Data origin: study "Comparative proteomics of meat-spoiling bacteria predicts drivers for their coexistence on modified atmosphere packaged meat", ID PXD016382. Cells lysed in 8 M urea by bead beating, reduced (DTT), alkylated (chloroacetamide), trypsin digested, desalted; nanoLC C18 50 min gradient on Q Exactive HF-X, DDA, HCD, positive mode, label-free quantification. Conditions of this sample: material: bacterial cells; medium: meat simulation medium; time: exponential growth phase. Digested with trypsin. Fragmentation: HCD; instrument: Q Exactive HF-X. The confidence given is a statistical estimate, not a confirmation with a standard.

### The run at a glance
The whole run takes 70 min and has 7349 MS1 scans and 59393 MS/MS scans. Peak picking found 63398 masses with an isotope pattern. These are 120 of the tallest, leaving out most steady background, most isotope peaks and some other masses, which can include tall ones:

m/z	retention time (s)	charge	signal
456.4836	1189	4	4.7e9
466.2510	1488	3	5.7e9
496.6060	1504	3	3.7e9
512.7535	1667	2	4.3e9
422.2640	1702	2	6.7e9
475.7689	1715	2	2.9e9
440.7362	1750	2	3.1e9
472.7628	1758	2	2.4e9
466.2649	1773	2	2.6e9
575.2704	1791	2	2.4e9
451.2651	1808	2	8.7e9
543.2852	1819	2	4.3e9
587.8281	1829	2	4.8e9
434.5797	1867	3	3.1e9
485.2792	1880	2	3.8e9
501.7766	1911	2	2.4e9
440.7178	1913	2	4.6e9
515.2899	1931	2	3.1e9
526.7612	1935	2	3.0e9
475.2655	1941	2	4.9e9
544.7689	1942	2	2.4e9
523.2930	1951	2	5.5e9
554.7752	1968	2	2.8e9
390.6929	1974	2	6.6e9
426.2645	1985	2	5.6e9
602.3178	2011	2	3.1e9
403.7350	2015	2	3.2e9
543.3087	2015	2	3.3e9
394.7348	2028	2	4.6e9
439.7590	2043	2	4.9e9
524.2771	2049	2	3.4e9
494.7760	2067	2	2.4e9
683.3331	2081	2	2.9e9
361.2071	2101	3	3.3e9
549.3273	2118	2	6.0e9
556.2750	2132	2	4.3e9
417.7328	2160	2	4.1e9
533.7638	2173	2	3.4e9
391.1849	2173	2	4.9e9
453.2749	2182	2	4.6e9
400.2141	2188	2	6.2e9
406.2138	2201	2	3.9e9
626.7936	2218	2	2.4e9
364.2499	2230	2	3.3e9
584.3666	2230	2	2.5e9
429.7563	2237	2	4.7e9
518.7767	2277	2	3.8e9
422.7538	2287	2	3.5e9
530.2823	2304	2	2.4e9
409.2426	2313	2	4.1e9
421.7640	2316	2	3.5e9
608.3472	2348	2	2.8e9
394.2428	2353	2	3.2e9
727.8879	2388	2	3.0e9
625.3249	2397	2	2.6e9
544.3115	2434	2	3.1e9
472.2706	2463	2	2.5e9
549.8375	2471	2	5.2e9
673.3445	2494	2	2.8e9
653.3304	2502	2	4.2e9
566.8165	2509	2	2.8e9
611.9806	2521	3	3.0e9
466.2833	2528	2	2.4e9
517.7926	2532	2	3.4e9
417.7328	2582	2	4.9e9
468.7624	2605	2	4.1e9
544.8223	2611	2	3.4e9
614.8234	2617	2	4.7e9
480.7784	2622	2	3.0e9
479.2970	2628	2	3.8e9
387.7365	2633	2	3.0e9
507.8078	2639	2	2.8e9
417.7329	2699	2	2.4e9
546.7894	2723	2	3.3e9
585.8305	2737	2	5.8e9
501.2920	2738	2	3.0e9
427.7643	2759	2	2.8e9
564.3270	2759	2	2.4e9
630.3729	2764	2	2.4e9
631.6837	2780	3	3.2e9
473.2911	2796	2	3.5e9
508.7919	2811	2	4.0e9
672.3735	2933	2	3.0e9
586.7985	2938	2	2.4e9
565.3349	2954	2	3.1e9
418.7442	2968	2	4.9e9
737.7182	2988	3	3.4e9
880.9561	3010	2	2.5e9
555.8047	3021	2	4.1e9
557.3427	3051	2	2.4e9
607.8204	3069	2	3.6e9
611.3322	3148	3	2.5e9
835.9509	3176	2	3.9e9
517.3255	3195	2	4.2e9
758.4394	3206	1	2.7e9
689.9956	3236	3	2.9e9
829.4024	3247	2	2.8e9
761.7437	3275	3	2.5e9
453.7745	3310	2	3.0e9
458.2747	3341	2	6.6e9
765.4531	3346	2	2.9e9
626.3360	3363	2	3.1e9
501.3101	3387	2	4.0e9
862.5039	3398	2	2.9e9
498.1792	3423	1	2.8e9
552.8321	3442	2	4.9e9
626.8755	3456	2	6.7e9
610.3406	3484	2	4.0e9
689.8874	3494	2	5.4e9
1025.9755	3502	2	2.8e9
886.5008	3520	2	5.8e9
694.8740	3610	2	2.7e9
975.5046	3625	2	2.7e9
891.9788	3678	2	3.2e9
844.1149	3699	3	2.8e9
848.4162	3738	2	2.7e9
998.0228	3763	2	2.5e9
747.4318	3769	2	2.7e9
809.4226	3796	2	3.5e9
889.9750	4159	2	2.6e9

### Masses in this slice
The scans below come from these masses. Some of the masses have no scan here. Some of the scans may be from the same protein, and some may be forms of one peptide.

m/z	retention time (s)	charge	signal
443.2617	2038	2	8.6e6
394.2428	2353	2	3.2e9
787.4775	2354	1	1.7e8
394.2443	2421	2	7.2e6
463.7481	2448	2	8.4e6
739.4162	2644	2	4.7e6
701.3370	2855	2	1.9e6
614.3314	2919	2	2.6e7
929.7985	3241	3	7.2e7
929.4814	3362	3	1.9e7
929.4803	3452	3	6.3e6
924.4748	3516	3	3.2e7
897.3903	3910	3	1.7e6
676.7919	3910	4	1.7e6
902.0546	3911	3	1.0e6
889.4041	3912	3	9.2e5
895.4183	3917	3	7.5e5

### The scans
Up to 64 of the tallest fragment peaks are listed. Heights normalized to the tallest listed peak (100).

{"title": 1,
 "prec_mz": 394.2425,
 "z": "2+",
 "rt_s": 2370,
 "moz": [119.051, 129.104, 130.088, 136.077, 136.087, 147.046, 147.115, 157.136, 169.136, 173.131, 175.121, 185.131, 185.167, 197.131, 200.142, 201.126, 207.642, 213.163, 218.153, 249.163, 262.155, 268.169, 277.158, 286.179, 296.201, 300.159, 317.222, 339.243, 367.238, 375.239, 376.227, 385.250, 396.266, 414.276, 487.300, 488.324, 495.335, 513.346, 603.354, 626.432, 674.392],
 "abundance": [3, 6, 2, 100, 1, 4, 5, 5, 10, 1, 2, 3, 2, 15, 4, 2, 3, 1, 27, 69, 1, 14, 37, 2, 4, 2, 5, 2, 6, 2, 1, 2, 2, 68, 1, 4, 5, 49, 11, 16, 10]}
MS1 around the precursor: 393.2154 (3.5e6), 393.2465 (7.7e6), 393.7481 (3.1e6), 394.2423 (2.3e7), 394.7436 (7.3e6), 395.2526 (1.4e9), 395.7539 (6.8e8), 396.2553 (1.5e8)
First choice: IADLISR
Est. probability: 90%
Not ruled out: nothing close
Source protein: D-2-hydroxyacid dehydrogenase (C122C_0985, A0A9Q3SW06)
Assignments:
| m/z | ion |
|---|---|
| 603.354 | y5 |
| 674.392 | y6 |
| 157.136 | a2 |
| 488.324 | y4 |
| 185.131 | b2 |
| 300.159 | b3 |
| 375.239 | y3 |
| 175.121 | y1 |
| 262.155 | y2 |

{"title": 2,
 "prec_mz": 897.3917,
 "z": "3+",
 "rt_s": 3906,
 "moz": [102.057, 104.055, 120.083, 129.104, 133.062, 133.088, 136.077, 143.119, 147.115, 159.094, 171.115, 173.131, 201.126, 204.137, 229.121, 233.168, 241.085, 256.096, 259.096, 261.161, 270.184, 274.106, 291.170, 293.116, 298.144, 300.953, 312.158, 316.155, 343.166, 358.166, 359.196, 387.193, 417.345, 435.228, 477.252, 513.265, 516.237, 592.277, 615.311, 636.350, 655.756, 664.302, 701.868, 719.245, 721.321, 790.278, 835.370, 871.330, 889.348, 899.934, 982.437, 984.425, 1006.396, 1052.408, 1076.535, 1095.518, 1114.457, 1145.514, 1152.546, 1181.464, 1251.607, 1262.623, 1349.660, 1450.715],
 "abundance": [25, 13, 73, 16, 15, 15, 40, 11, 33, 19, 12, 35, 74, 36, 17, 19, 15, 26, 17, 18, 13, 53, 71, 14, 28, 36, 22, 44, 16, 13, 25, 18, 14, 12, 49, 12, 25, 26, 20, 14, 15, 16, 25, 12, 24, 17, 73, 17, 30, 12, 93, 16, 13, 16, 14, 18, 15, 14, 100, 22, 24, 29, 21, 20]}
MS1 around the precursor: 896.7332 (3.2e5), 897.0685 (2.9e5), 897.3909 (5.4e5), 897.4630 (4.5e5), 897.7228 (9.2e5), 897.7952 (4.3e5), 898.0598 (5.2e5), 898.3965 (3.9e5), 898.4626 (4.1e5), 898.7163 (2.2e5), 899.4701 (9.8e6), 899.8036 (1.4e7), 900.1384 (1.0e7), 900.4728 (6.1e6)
First choice: ISDFGMDVYEEEVGLFNEDWSGK plus an aluminium ion in place of three protons (+23.958 Da), site not determined
Est. probability: 90%
Not ruled out: nothing close
Source protein: D-2-hydroxyacid dehydrogenase (C122C_0985, A0A9Q3SW06)
Assignments:
| m/z | ion |
|---|---|
| 1152.546 | y10 |
| 982.437 | y8 |
| 201.126 | b2 |
| 120.083 | imm(F) |
| 835.370 | y7 |
| 291.170 | y3 |
| 477.252 | y4 |
| 316.155 | b3 |
| 136.077 | imm(Y) |
| 204.137 | y2 |
| 173.131 | a2 |
| 147.115 | y1 |
| 889.348 | b8 |
| 298.144 | b3-18 |
| 592.277 | y5 |
| 102.057 | imm(E) |
| 721.321 | y6 |
| 1251.607 | y11 |
| 1181.464 | b10 |
| 233.168 | internal LF-28 |
| 159.094 | imm(W) |
| 261.161 | internal LF |
| 1095.518 | y9 |
| 259.096 | internal EE |
| 229.121 | internal EV |
| 790.278 | b7 |
| 871.330 | b8-18 |
| 129.104 | y1-18 |
| 1052.408 | b9 |
| 241.085 | internal EE-18 |
| 1114.457 | y19(2+) |
| 293.116 | internal YE |
| 358.166 | internal EEV |
| 270.184 | internal VGL |
| 104.055 | imm(M) |
| 171.115 | internal GL |
| 143.119 | internal GL-28 |

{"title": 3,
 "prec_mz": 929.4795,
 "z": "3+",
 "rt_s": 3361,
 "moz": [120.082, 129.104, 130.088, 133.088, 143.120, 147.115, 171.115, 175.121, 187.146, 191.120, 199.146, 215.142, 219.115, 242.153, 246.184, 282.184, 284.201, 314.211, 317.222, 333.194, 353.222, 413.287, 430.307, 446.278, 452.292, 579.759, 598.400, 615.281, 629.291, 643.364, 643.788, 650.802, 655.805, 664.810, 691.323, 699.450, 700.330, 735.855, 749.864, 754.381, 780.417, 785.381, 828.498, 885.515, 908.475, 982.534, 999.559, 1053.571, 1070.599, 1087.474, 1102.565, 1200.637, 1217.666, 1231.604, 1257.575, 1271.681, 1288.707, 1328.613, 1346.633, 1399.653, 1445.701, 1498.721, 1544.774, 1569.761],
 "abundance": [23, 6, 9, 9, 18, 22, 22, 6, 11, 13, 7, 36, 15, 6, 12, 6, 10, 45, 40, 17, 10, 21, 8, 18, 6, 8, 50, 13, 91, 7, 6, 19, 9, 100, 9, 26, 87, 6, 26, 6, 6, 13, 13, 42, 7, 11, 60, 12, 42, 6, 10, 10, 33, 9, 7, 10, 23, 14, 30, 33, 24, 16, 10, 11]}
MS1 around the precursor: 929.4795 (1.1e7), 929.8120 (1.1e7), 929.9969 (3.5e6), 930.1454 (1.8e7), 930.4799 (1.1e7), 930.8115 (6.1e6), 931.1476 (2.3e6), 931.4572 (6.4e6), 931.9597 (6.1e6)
First choice: AVLEMVHQSM(+15.99)DAAVAFANGETPAIAVK
Est. probability: 99%
Not ruled out: nothing close
Source protein: D-2-hydroxyacid dehydrogenase (C122C_0985, A0A9Q3SW06)
Assignments:
| m/z | ion |
|---|---|
| 664.810 | b12(2+) |
| 629.291 | b11(2+) |
| 700.330 | b13(2+) |
| 999.559 | y10 |
| 598.400 | y6 |
| 885.515 | y9 |
| 1070.599 | y11 |
| 317.222 | y3 |
| 1217.666 | y12 |
| 1399.653 | b13 |
| 699.450 | y7 |
| 749.864 | b14(2+) |
| 120.082 | imm(F) |
| 1288.707 | y13 |
| 147.115 | y1 |
| 171.115 | b2 |
| 143.120 | a2 |
| 1498.721 | b14 |
| 219.115 | internal AF |
| 1328.613 | b12 |
| 191.120 | internal AF-28 |
| 785.381 | b15(2+) |
| 828.498 | y8 |
| 246.184 | y2 |
| 1053.571 | y11-17 |
| 1569.761 | b15 |
| 982.534 | y10-17 |
| 1200.637 | y12-17 |
| 1271.681 | y13-17 |
| 353.222 | internal PAIA |
| 284.201 | b3 |
| 130.088 | y1-17 |
| 691.323 | b13-18(2+) |
| 655.805 | b12-18(2+) |
| 430.307 | y4 |
| 908.475 | b8 |
| 1257.575 | b11 |
| 452.292 | internal PAIAV |
| 129.104 | y1-18 |
| 242.153 | internal AAV |
| 282.184 | internal PAI |
| 780.417 | b7 |

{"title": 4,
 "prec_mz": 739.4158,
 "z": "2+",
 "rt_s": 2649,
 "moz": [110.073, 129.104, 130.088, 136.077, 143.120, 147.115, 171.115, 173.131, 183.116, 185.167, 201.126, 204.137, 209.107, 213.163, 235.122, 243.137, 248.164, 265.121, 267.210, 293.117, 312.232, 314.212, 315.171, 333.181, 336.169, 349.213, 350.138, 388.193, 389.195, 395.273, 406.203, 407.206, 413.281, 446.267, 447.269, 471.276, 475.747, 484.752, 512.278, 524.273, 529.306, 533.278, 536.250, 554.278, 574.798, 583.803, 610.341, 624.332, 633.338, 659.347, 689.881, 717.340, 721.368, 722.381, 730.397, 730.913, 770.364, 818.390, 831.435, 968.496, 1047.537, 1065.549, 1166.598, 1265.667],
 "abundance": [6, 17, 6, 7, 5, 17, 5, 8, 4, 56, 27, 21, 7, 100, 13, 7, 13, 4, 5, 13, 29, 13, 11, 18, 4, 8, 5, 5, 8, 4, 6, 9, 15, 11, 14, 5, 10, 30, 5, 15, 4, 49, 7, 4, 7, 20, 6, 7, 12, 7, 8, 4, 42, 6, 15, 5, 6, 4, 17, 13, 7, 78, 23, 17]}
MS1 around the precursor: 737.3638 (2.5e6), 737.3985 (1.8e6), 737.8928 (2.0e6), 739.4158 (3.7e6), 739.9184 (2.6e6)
First choice: VLVTPHTAFYTTK
Est. probability: 99%
Not ruled out: nothing close
Source protein: D-2-hydroxyacid dehydrogenase (C122C_0985, A0A9Q3SW06)
Assignments:
| m/z | ion |
|---|---|
| 213.163 | b2 |
| 1065.549 | y9 |
| 185.167 | a2 |
| 533.278 | y9(2+) |
| 484.752 | y8(2+) |
| 312.232 | b3 |
| 201.126 | internal VT |
| 1166.598 | y10 |
| 583.803 | y10(2+) |
| 831.435 | y7 |
| 129.104 | y1-18 |
| 1265.667 | y11 |
| 147.115 | y1 |
| 524.273 | y9-18(2+) |
| 413.281 | b4 |
| 968.496 | y8 |
| 235.122 | internal PH |
| 248.164 | y2 |
| 314.212 | internal LVT |
| 633.338 | y11(2+) |
| 475.747 | y8-18(2+) |
| 407.206 | internal PHTA |
| 689.881 | y12(2+) |
| 173.131 | internal VT-28 |
| 349.213 | y3 |
| 136.077 | imm(Y) |
| 1047.537 | y9-18 |
| 574.798 | y10-18(2+) |
| 659.347 | y5 |
| 624.332 | y11-18(2+) |
| 130.088 | y1-17 |
| 110.073 | imm(H) |
| 512.278 | y4 |
| 717.340 | internal PHTAFY |
| 395.273 | b4-18 |
| 265.121 | internal YT |
| 336.169 | internal TPH |
| 554.278 | internal PHTAF |
| 183.116 | internal VT-18 |

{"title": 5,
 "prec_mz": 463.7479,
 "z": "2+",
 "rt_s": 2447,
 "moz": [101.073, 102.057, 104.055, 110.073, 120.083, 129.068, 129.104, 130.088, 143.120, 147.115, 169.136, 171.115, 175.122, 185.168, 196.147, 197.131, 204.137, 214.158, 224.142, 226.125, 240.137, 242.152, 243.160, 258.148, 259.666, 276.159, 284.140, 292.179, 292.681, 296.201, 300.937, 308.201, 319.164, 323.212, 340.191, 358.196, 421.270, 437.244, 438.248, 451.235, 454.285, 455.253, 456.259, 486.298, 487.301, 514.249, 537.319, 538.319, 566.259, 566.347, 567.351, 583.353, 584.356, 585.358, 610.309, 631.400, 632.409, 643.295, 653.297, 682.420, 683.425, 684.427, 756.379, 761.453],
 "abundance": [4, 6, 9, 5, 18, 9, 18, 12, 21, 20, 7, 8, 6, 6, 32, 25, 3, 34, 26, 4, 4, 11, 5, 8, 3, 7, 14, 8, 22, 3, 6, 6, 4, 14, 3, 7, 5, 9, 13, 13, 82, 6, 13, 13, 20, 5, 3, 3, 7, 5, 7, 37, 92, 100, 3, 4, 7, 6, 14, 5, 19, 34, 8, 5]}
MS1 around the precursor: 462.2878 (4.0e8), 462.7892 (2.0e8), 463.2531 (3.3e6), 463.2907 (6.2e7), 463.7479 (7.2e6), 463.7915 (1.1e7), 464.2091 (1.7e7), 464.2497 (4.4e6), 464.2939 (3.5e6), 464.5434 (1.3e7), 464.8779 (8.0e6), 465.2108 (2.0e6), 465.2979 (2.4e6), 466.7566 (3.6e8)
First choice: AVLEMVHQ
Est. probability: 60%
Not ruled out: nothing close
Source protein: D-2-hydroxyacid dehydrogenase (C122C_0985, A0A9Q3SW06), if the peptide is right
Assignments:
| m/z | ion |
|---|---|
| 143.120 | a2 |
| 284.140 | y2 |
| 129.068 | y1-18 |
| 104.055 | imm(M) |
| 756.379 | y6 |
| 171.115 | b2 |
| 102.057 | imm(E) |
| 643.295 | y5 |
| 514.249 | y4 |
| 110.073 | imm(H) |
| 101.073 | imm(Q) |

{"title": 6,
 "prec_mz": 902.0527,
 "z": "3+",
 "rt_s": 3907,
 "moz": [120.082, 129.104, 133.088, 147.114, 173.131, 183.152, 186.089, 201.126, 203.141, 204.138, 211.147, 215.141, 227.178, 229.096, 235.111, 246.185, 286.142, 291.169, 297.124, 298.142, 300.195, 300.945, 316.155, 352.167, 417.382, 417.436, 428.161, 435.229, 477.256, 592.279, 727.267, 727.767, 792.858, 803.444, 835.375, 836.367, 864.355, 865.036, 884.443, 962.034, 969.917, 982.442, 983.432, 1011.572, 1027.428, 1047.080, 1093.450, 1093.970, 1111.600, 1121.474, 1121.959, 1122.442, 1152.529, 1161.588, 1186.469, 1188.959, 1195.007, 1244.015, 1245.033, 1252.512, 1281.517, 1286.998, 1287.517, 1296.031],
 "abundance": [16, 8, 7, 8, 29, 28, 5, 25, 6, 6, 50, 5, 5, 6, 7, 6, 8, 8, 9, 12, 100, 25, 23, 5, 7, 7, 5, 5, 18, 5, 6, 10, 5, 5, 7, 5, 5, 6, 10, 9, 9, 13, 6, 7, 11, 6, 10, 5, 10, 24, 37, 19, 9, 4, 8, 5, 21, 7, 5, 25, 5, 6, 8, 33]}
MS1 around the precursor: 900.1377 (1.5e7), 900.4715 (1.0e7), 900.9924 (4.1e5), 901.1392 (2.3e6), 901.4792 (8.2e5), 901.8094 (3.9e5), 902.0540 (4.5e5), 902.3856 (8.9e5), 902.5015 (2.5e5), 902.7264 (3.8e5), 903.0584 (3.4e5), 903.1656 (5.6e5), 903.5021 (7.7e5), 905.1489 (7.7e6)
Against scan 2, this peptide measures about 13.98 Da heavier. The peaks in common include that scan's y1, y2, y3, y4, y5, y7, y8 and y10. Shifted by that mass, divided by the ion's charge: that scan's y19(2+) to 1121.474.
First choice: ISDFGMDVYEEEVGLFNEDWSGK with a calcium ion in place of two protons (+37.947 Da) (unlocalised)
Est. probability: 90%
Not ruled out: nothing close
Source protein: D-2-hydroxyacid dehydrogenase (C122C_0985, A0A9Q3SW06)
Assignments:
| m/z | ion |
|---|---|
| 1296.031 | y22(2+) |
| 173.131 | a2 |
| 201.126 | b2 |
| 1252.512 | y21(2+) |
| 1121.474 | y19(2+) |
| 316.155 | b3 |
| 1195.007 | y20(2+) |
| 477.256 | y4 |
| 120.082 | imm(F) |
| 982.442 | y8 |
| 298.142 | b3-18 |
| 1027.428 | y17(2+) |
| 969.917 | y16(2+) |
| 1152.529 | y10 |
| 291.169 | y3 |
| 286.142 | internal EVG |
| 1287.517 | y22-17(2+) |
| 147.114 | y1 |
| 1186.469 | y20-17(2+) |
| 129.104 | y1-18 |
| 835.375 | y7 |
| 1244.015 | y21-17(2+) |
| 204.138 | y2 |
| 1286.998 | y22-18(2+) |
| 592.279 | y5 |
| 864.355 | y22(3+) |
| 352.167 | y6-18(2+) |

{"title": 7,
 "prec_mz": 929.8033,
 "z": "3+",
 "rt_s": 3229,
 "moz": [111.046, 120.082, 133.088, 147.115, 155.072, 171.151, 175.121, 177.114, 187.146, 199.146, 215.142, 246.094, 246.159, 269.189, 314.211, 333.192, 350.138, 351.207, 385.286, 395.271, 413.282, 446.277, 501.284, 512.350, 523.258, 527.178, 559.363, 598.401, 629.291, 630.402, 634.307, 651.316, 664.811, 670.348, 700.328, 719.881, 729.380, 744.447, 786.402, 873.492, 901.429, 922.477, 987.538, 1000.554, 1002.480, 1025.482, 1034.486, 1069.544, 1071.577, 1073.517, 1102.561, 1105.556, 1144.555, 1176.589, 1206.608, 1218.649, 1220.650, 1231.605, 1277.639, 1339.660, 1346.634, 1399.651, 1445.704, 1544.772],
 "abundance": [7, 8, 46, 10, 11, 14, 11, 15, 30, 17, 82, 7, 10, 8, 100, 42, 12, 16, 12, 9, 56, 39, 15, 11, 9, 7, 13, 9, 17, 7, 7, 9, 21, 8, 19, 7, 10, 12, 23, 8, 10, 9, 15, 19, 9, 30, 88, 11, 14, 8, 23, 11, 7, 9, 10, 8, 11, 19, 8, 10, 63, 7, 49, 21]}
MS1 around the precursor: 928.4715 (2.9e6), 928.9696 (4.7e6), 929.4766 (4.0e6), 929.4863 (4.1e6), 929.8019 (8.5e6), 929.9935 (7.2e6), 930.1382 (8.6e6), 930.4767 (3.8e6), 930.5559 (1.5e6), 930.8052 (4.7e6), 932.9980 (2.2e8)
First choice: AVLEMVHQSM(+15.99)DAAVAFAN(+0.98)GETPAIAVK
Est. probability: 35%
Not ruled out: AVLEM(+15.99)VHQSMDAAVAFAN(+0.98)GETPAIAVK (30%)
Source protein: D-2-hydroxyacid dehydrogenase (C122C_0985, A0A9Q3SW06), if the peptide is right
Assignments (first sequence):
| m/z | ion |
|---|---|
| 413.282 | y4-17 |
| 664.811 | b12(2+) |
| 700.328 | b13(2+) |
| 629.291 | b11(2+) |
| 1071.577 | y11 |
| 147.115 | y1 |
| 598.401 | y6 |
| 1218.649 | y12 |
| 120.082 | imm(F) |
| 1399.651 | b13 |

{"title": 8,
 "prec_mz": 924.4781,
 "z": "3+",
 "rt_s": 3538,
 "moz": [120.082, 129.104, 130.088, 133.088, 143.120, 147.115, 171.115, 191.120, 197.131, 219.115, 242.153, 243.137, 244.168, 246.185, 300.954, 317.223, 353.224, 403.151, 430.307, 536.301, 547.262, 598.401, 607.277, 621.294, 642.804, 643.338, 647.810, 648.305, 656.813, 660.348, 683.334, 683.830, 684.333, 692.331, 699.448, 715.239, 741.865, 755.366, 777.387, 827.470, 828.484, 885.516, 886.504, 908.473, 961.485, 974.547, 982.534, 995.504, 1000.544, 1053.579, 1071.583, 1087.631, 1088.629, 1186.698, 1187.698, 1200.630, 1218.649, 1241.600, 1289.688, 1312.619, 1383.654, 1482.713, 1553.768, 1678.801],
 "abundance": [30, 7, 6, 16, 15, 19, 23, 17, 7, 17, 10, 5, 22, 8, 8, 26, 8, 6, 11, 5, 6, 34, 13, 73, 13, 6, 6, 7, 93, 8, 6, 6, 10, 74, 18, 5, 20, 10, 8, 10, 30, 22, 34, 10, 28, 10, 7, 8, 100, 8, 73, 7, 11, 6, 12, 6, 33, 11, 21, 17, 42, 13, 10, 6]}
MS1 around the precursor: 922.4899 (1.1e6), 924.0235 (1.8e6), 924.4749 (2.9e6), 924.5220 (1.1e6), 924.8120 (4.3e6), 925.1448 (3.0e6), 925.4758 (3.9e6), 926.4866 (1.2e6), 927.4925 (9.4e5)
Compared with scan 3, this peptide measures about 15.00 Da lighter. Shared peaks include that scan's y1, y2, y3, y4, y6, y7, y8 and y9.
First choice: AVLEMVHQSMDAAVAFAN(+0.98)GETPAIAVK
Est. probability: 98%
Not ruled out: nothing close
Source protein: D-2-hydroxyacid dehydrogenase (C122C_0985, A0A9Q3SW06)
Assignments:
| m/z | ion |
|---|---|
| 1000.544 | y10 |
| 656.813 | b12(2+) |
| 692.331 | b13(2+) |
| 1071.583 | y11 |
| 621.294 | b11(2+) |
| 1383.654 | b13 |
| 598.401 | y6 |
| 1218.649 | y12 |
| 120.082 | imm(F) |
| 828.484 | y8 |
| 317.223 | y3 |
| 171.115 | b2 |
| 885.516 | y9 |
| 1289.688 | y13 |
| 741.865 | b14(2+) |
| 147.115 | y1 |
| 699.448 | y7 |
| 191.120 | internal AF-28 |
| 219.115 | internal AF |
| 1312.619 | b12 |
| 143.120 | a2 |
| 1482.713 | b14 |
| 430.307 | y4 |
| 908.473 | b8 |
| 684.333 | b13-18(2+) M+2 |
| 1553.768 | b15 |
| 242.153 | internal AAV |
| 1053.579 | y11-18 |
| 246.185 | y2 |
| 995.504 | b9 |
| 777.387 | b15(2+) |
| 353.224 | internal PAIA |
| 982.534 | y10-18 |
| 129.104 | y1-18 |
| 648.305 | b12-17(2+) |
| 130.088 | y1-17 |
| 683.830 | b13-18(2+) M+1 |
| 647.810 | b12-18(2+) |
| 683.334 | b13-18(2+) |
| 1200.630 | y12-18 |
| 403.151 | internal N(+0.98)GET |
| 243.137 | internal LE |
| 536.301 | y11(2+) |

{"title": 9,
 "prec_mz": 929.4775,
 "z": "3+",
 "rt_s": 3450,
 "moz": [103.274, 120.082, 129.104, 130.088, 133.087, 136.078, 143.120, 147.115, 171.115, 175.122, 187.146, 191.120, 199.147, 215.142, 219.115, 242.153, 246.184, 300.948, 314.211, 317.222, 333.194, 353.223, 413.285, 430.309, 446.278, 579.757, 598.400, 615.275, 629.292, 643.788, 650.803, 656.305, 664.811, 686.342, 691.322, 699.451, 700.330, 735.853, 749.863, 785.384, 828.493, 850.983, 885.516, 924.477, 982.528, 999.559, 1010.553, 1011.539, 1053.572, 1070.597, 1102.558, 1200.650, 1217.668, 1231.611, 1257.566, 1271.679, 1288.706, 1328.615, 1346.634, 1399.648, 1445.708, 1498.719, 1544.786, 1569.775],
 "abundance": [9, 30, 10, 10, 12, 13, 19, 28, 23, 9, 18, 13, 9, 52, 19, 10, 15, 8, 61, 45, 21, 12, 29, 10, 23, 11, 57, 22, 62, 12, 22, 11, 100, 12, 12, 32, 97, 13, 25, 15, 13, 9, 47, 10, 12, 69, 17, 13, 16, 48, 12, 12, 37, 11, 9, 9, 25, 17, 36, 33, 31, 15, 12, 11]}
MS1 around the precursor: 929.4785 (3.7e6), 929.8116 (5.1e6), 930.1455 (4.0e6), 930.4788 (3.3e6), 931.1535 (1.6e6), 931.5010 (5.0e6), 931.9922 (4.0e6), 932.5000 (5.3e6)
Same precursor as scan 3. A modification may sit on another residue here, which would move the fragments between the two sites. The peaks in common include that scan's y6, y7, y8, y9, y10, y11, y12 and y13.
First choice: AVLEM(+15.99)VHQSMDAAVAFANGETPAIAVK
Est. probability: 90%
Not ruled out: AVLEMVHQSM(+15.99)DAAVAFANGETPAIAVK (5%)
Source protein: D-2-hydroxyacid dehydrogenase (C122C_0985, A0A9Q3SW06)
Assignments (first sequence):
| m/z | ion |
|---|---|
| 664.811 | b12(2+) |
| 700.330 | b13(2+) |
| 999.559 | y10 |
| 629.292 | b11(2+) |
| 598.400 | y6 |
| 1070.597 | y11 |
| 885.516 | y9 |
| 317.222 | y3 |
| 1217.668 | y12 |
| 1399.648 | b13 |
| 699.451 | y7 |
| 120.082 | imm(F) |
| 413.285 | y4-17 |
| 147.115 | y1 |
| 1288.706 | y13 |
| 749.863 | b14(2+) |
| 171.115 | b2 |
| 219.115 | internal AF |
| 143.120 | a2 |
| 1328.615 | b12 |
| 1053.572 | y11-17 |
| 246.184 | y2 |
| 1498.719 | b14 |
| 785.384 | b15(2+) |
| 191.120 | internal AF-28 |
| 828.493 | y8 |
| 691.322 | b13-18(2+) |
| 1200.650 | y12-17 |
| 982.528 | y10-17 |
| 353.223 | internal PAIA |
| 130.088 | y1-17 |
| 129.104 | y1-18 |
| 430.309 | y4 |
| 924.477 | b8 |
| 242.153 | internal AAV |
| 1257.566 | b11 |
| 1271.679 | y13-17 |
Probably co-isolated: TLVVVDEDNENAILSAR, 2+, precursor 929.49. Ions: y1 175.122, b2 215.142, b3 314.211, y3 333.194, y4 446.278, y10 1102.558, y11 1231.611, y12 1346.634, y13 1445.708

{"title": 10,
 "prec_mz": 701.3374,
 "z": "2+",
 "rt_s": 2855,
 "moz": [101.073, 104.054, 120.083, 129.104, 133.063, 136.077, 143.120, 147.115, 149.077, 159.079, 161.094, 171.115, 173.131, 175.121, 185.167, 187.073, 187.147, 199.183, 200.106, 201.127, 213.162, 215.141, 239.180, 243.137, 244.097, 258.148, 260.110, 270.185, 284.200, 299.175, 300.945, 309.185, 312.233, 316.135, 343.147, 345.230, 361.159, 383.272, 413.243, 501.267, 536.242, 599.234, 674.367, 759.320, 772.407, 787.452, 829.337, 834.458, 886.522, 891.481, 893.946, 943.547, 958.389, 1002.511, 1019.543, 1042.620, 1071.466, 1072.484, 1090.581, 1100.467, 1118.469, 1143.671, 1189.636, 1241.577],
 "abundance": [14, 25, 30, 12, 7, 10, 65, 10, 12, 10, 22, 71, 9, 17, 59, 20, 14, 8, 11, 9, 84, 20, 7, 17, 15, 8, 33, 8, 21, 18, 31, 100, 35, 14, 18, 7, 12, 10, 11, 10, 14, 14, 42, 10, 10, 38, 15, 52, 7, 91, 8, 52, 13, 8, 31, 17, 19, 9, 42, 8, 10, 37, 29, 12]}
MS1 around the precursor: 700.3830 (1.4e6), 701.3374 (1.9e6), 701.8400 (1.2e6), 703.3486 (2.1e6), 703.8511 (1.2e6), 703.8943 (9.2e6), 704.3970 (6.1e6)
First choice: AVLEMVHQSMDAA
Est. probability: 60%
Not ruled out: nothing close
Source protein: D-2-hydroxyacid dehydrogenase (C122C_0985, A0A9Q3SW06), if the peptide is right
Assignments:
| m/z | ion |
|---|---|
| 171.115 | b2 |
| 143.120 | a2 |
| 104.054 | imm(M) |
| 161.094 | y2 |
| 284.200 | b3 |
| 101.073 | imm(Q) |
| 1241.577 | b11 |
| 413.243 | b4 |
| 759.320 | y7 |
| 1118.469 | y10 |
| 1100.467 | y10-18 |

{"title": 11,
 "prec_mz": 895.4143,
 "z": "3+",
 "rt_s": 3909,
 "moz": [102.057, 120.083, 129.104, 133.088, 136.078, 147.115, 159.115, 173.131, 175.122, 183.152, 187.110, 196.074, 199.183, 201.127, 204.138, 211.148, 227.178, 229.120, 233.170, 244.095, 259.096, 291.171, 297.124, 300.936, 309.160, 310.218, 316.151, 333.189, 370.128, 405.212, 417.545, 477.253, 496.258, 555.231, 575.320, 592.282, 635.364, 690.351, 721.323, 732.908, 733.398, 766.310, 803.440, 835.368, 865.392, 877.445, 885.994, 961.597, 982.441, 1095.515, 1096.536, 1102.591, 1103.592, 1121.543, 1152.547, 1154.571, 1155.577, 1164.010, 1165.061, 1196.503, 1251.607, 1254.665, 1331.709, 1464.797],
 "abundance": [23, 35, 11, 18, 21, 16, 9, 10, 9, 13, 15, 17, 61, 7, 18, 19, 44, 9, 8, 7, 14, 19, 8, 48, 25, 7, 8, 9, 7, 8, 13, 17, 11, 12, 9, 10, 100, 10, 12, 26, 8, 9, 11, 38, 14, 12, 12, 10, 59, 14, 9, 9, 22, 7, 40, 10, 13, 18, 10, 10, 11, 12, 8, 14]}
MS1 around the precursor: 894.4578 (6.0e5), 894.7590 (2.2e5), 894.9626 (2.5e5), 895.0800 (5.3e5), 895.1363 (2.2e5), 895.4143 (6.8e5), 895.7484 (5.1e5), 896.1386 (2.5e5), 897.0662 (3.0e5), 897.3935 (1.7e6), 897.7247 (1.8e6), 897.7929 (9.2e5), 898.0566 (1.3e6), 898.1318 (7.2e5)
First choice: ISDFGM(+15.99)DVYEEEVGLFNEDWSGK isolated at M+2
Est. probability: 90%
Not ruled out: nothing close
Source protein: D-2-hydroxyacid dehydrogenase (C122C_0985, A0A9Q3SW06)
Assignments:
| m/z | ion |
|---|---|
| 982.441 | y8 |
| 1152.547 | y10 |
| 835.368 | y7 |
| 120.083 | imm(F) |
| 102.057 | imm(E) |
| 136.078 | imm(Y) |
| 291.171 | y3 |
| 204.138 | y2 |
| 477.253 | y4 |
| 147.115 | y1 |
| 187.110 | y2-17 |
| 1095.515 | y9 |
| 721.323 | y6 |
| 129.104 | y1-18 |
| 1251.607 | y11 |
| 173.131 | a2 |
| 592.282 | y5 |
| 316.151 | b3 |
| 201.127 | b2 |

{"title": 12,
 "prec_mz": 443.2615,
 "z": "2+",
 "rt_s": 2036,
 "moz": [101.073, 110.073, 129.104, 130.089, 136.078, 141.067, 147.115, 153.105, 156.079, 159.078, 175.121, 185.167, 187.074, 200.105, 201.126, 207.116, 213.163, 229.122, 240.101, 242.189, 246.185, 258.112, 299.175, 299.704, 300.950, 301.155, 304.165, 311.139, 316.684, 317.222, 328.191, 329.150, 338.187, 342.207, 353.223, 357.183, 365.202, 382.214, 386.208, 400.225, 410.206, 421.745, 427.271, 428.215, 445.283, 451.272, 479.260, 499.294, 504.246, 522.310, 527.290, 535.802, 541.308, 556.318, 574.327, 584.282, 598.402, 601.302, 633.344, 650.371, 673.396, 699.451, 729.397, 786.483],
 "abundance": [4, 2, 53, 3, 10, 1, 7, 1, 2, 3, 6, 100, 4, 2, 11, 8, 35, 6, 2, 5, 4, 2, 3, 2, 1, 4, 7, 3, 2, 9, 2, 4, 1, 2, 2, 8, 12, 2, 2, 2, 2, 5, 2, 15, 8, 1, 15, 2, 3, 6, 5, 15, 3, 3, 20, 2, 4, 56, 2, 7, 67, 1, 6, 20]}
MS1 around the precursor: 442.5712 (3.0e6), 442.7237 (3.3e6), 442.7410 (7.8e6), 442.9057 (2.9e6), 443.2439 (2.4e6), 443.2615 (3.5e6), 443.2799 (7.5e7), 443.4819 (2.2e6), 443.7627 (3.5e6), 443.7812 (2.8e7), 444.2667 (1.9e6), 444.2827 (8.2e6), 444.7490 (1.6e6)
Compared with scan 8, the neutral mass is about 1885.90 Da lighter. Shared peaks include that scan's y1, y2, y3, y6 and y7.
First choice: GETPAIAVK
Est. probability: 65%
Not ruled out: nothing close
Source protein: D-2-hydroxyacid dehydrogenase (C122C_0985, A0A9Q3SW06), if the peptide is right
Assignments:
| m/z | ion |
|---|---|
| 129.104 | y1-18 |
| 317.222 | y3 |
| 147.115 | y1 |
| 246.185 | y2 |
| 598.402 | y6 |
| 187.074 | b2 |
| 159.078 | a2 |
| 130.089 | y1-17 |
| 299.704 | y6(2+) |
| 699.451 | y7 |

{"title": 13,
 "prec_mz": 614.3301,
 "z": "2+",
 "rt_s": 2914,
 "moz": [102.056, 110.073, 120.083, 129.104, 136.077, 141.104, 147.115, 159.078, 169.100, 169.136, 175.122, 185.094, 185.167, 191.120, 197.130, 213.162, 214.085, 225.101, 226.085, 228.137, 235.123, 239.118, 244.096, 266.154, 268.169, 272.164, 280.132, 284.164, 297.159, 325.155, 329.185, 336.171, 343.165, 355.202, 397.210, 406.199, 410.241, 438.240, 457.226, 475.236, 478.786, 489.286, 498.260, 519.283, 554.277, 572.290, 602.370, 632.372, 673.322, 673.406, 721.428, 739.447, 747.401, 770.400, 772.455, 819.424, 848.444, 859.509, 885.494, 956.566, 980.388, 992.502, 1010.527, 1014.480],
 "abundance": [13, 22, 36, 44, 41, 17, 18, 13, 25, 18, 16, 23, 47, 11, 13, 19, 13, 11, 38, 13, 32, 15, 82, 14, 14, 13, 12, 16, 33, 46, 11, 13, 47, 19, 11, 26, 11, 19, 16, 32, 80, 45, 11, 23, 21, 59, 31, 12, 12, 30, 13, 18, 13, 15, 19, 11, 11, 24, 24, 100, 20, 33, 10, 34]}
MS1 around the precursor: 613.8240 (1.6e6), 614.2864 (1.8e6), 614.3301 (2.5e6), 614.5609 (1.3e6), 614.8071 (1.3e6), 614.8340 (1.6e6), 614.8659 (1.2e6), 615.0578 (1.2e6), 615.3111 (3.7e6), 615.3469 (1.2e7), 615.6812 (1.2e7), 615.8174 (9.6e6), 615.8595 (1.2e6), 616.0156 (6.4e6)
First choice: ENVLVTPHTAF
Est. probability: 99%
Not ruled out: nothing close
Source protein: D-2-hydroxyacid dehydrogenase (C122C_0985, A0A9Q3SW06)
Assignments:
| m/z | ion |
|---|---|
| 244.096 | b2 |
| 572.290 | y5 |
| 343.165 | b3 |
| 325.155 | b3-18 |
| 226.085 | b2-18 |
| 120.083 | imm(F) |
| 475.236 | y4 |
| 885.494 | y8 |
| 110.073 | imm(H) |
| 554.277 | y5-18 |
| 438.240 | b4-18 |
| 457.226 | y4-18 |
| 102.056 | a1 |
| 336.171 | internal TPH |

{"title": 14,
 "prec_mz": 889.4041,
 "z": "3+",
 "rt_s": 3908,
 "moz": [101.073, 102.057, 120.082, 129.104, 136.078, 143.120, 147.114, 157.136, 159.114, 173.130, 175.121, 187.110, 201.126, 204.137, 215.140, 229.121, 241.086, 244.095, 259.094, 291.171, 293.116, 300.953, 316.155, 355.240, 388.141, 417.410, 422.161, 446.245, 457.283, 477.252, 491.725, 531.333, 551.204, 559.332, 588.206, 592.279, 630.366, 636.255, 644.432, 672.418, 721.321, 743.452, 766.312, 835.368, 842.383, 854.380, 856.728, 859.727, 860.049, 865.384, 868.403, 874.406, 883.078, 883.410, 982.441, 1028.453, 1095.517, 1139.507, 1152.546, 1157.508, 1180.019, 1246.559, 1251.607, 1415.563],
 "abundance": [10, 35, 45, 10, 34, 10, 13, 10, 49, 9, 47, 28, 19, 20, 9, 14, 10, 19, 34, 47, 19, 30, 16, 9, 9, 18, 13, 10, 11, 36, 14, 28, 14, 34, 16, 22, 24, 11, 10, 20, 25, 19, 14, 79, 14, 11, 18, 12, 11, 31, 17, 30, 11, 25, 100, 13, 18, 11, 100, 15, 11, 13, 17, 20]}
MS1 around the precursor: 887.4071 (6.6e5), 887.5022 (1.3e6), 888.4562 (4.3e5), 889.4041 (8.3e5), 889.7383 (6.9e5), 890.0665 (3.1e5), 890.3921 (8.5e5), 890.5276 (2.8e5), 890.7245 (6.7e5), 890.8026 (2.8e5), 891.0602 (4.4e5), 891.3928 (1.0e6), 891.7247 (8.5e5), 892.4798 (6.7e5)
Against scan 2, the neutral mass is about 23.96 Da lighter. The peaks in common include scan 2's y4, y5, y6, y7, y8, y9, y10 and y11. Shifted by that mass: scan 2's b7 to 766.312, b8 to 865.384, b9 to 1028.453, b10 to 1157.508.
First choice: ISDFGMDVYEEEVGLFNEDWSGK
Est. probability: 99%
Not ruled out: nothing close
Source protein: D-2-hydroxyacid dehydrogenase (C122C_0985, A0A9Q3SW06)
Assignments:
| m/z | ion |
|---|---|
| 1152.546 | y10 |
| 982.441 | y8 |
| 835.368 | y7 |
| 291.171 | y3 |
| 120.082 | imm(F) |
| 477.252 | y4 |
| 102.057 | imm(E) |
| 136.078 | imm(Y) |
| 259.094 | internal EE |
| 865.384 | b8 |
| 187.110 | y2-17 |
| 883.410 | precursor-18(3+) |
| 721.321 | y6 |
| 592.279 | y5 |
| 204.137 | y2 |
| 1415.563 | b12 |
| 293.116 | internal YE |
| 201.126 | b2 |
| 244.095 | internal NE |
| 1095.517 | y9 |
| 1251.607 | y11 |
| 316.155 | b3 |
| 1157.508 | b10 |
| 491.725 | y8(2+) |
| 229.121 | internal EV |
| 551.204 | internal YEEE |
| 766.312 | b7 |
| 147.114 | y1 |
| 422.161 | internal YEE |
| 1028.453 | b9 |
| 241.086 | internal EE-18 |
| 129.104 | y1-18 |
| 173.130 | a2 |
| 388.141 | internal EEE |

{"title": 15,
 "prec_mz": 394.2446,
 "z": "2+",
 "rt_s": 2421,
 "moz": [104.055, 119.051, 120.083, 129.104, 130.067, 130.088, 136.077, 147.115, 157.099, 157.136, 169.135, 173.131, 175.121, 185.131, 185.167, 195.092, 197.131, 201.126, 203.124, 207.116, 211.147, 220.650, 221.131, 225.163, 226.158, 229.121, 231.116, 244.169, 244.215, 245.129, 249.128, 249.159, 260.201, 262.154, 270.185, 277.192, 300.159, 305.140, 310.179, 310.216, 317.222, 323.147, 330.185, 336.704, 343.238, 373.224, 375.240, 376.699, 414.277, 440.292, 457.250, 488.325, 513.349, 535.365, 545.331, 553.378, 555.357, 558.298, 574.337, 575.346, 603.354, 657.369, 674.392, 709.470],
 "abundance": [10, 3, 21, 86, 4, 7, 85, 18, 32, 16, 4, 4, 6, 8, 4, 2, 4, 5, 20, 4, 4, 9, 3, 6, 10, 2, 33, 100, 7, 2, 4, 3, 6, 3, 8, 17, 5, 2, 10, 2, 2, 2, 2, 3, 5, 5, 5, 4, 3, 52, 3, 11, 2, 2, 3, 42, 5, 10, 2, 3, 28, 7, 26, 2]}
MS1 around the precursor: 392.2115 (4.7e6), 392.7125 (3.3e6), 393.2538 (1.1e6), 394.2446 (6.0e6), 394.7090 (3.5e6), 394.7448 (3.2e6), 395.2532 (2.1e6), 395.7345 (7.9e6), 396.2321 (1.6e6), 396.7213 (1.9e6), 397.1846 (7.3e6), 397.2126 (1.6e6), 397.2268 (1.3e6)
The same precursor as scan 1. Shared peaks include that scan's b2, b3, y1, y2, y3, y4, y5 and y6.
First choice: IADLISR
Est. probability: 90%
Not ruled out: nothing close
Source protein: D-2-hydroxyacid dehydrogenase (C122C_0985, A0A9Q3SW06)
Assignments:
| m/z | ion |
|---|---|
| 603.354 | y5 |
| 674.392 | y6 |
| 157.136 | a2 |
| 488.325 | y4 |
| 185.131 | b2 |
| 657.369 | y6-17 |
| 175.121 | y1 |
| 375.240 | y3 |
| 300.159 | b3 |
| 262.154 | y2 |
| 245.129 | y2-17 |

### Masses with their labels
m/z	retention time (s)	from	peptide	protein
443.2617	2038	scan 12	GETPAIAVK (uncertain)	D-2-hydroxyacid dehydrogenase (A0A9Q3SW06), if the peptide is right
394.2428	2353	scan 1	IADLISR	D-2-hydroxyacid dehydrogenase (A0A9Q3SW06)
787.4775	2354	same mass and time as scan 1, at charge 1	IADLISR	D-2-hydroxyacid dehydrogenase (A0A9Q3SW06)
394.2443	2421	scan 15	IADLISR	D-2-hydroxyacid dehydrogenase (A0A9Q3SW06)
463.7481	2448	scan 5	AVLEMVHQ (uncertain)	D-2-hydroxyacid dehydrogenase (A0A9Q3SW06), if the peptide is right
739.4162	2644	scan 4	VLVTPHTAFYTTK	D-2-hydroxyacid dehydrogenase (A0A9Q3SW06)
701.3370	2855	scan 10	AVLEMVHQSMDAA (uncertain)	D-2-hydroxyacid dehydrogenase (A0A9Q3SW06), if the peptide is right
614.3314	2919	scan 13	ENVLVTPHTAF	D-2-hydroxyacid dehydrogenase (A0A9Q3SW06)
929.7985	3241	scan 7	AVLEMVHQSM(+15.99)DAAVAFAN(+0.98)GETPAIAVK (only a guess)	D-2-hydroxyacid dehydrogenase (A0A9Q3SW06), if the peptide is right
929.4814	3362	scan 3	AVLEMVHQSM(+15.99)DAAVAFANGETPAIAVK	D-2-hydroxyacid dehydrogenase (A0A9Q3SW06)
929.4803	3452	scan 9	AVLEM(+15.99)VHQSMDAAVAFANGETPAIAVK (site uncertain)	D-2-hydroxyacid dehydrogenase (A0A9Q3SW06)
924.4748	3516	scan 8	AVLEMVHQSMDAAVAFAN(+0.98)GETPAIAVK	D-2-hydroxyacid dehydrogenase (A0A9Q3SW06)
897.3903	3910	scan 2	ISDFGMDVYEEEVGLFNEDWSGK, carrying an aluminium ion in place of three protons (+23.958 Da) at an undetermined site	D-2-hydroxyacid dehydrogenase (A0A9Q3SW06)
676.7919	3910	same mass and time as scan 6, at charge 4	ISDFGMDVYEEEVGLFNEDWSGK with a calcium ion in place of two protons (+37.947 Da) (unlocalised)	D-2-hydroxyacid dehydrogenase (A0A9Q3SW06)
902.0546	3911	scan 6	ISDFGMDVYEEEVGLFNEDWSGK, carrying a calcium ion in place of two protons (+37.947 Da) at an undetermined site	D-2-hydroxyacid dehydrogenase (A0A9Q3SW06)
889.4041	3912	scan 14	ISDFGMDVYEEEVGLFNEDWSGK	D-2-hydroxyacid dehydrogenase (A0A9Q3SW06)
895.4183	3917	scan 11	ISDFGM(+15.99)DVYEEEVGLFNEDWSGK isolated at M+2	D-2-hydroxyacid dehydrogenase (A0A9Q3SW06)

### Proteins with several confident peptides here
- Scans 1, 2, 3, 4, 6, 8, 9, 11, 13, 14 and 15: 5 peptides of D-2-hydroxyacid dehydrogenase (C122C_0985, A0A9Q3SW06). These scans cover residues 253-275 and 282-330 of its 331 residues. Scans 5, 7, 10 and 12 may belong here too.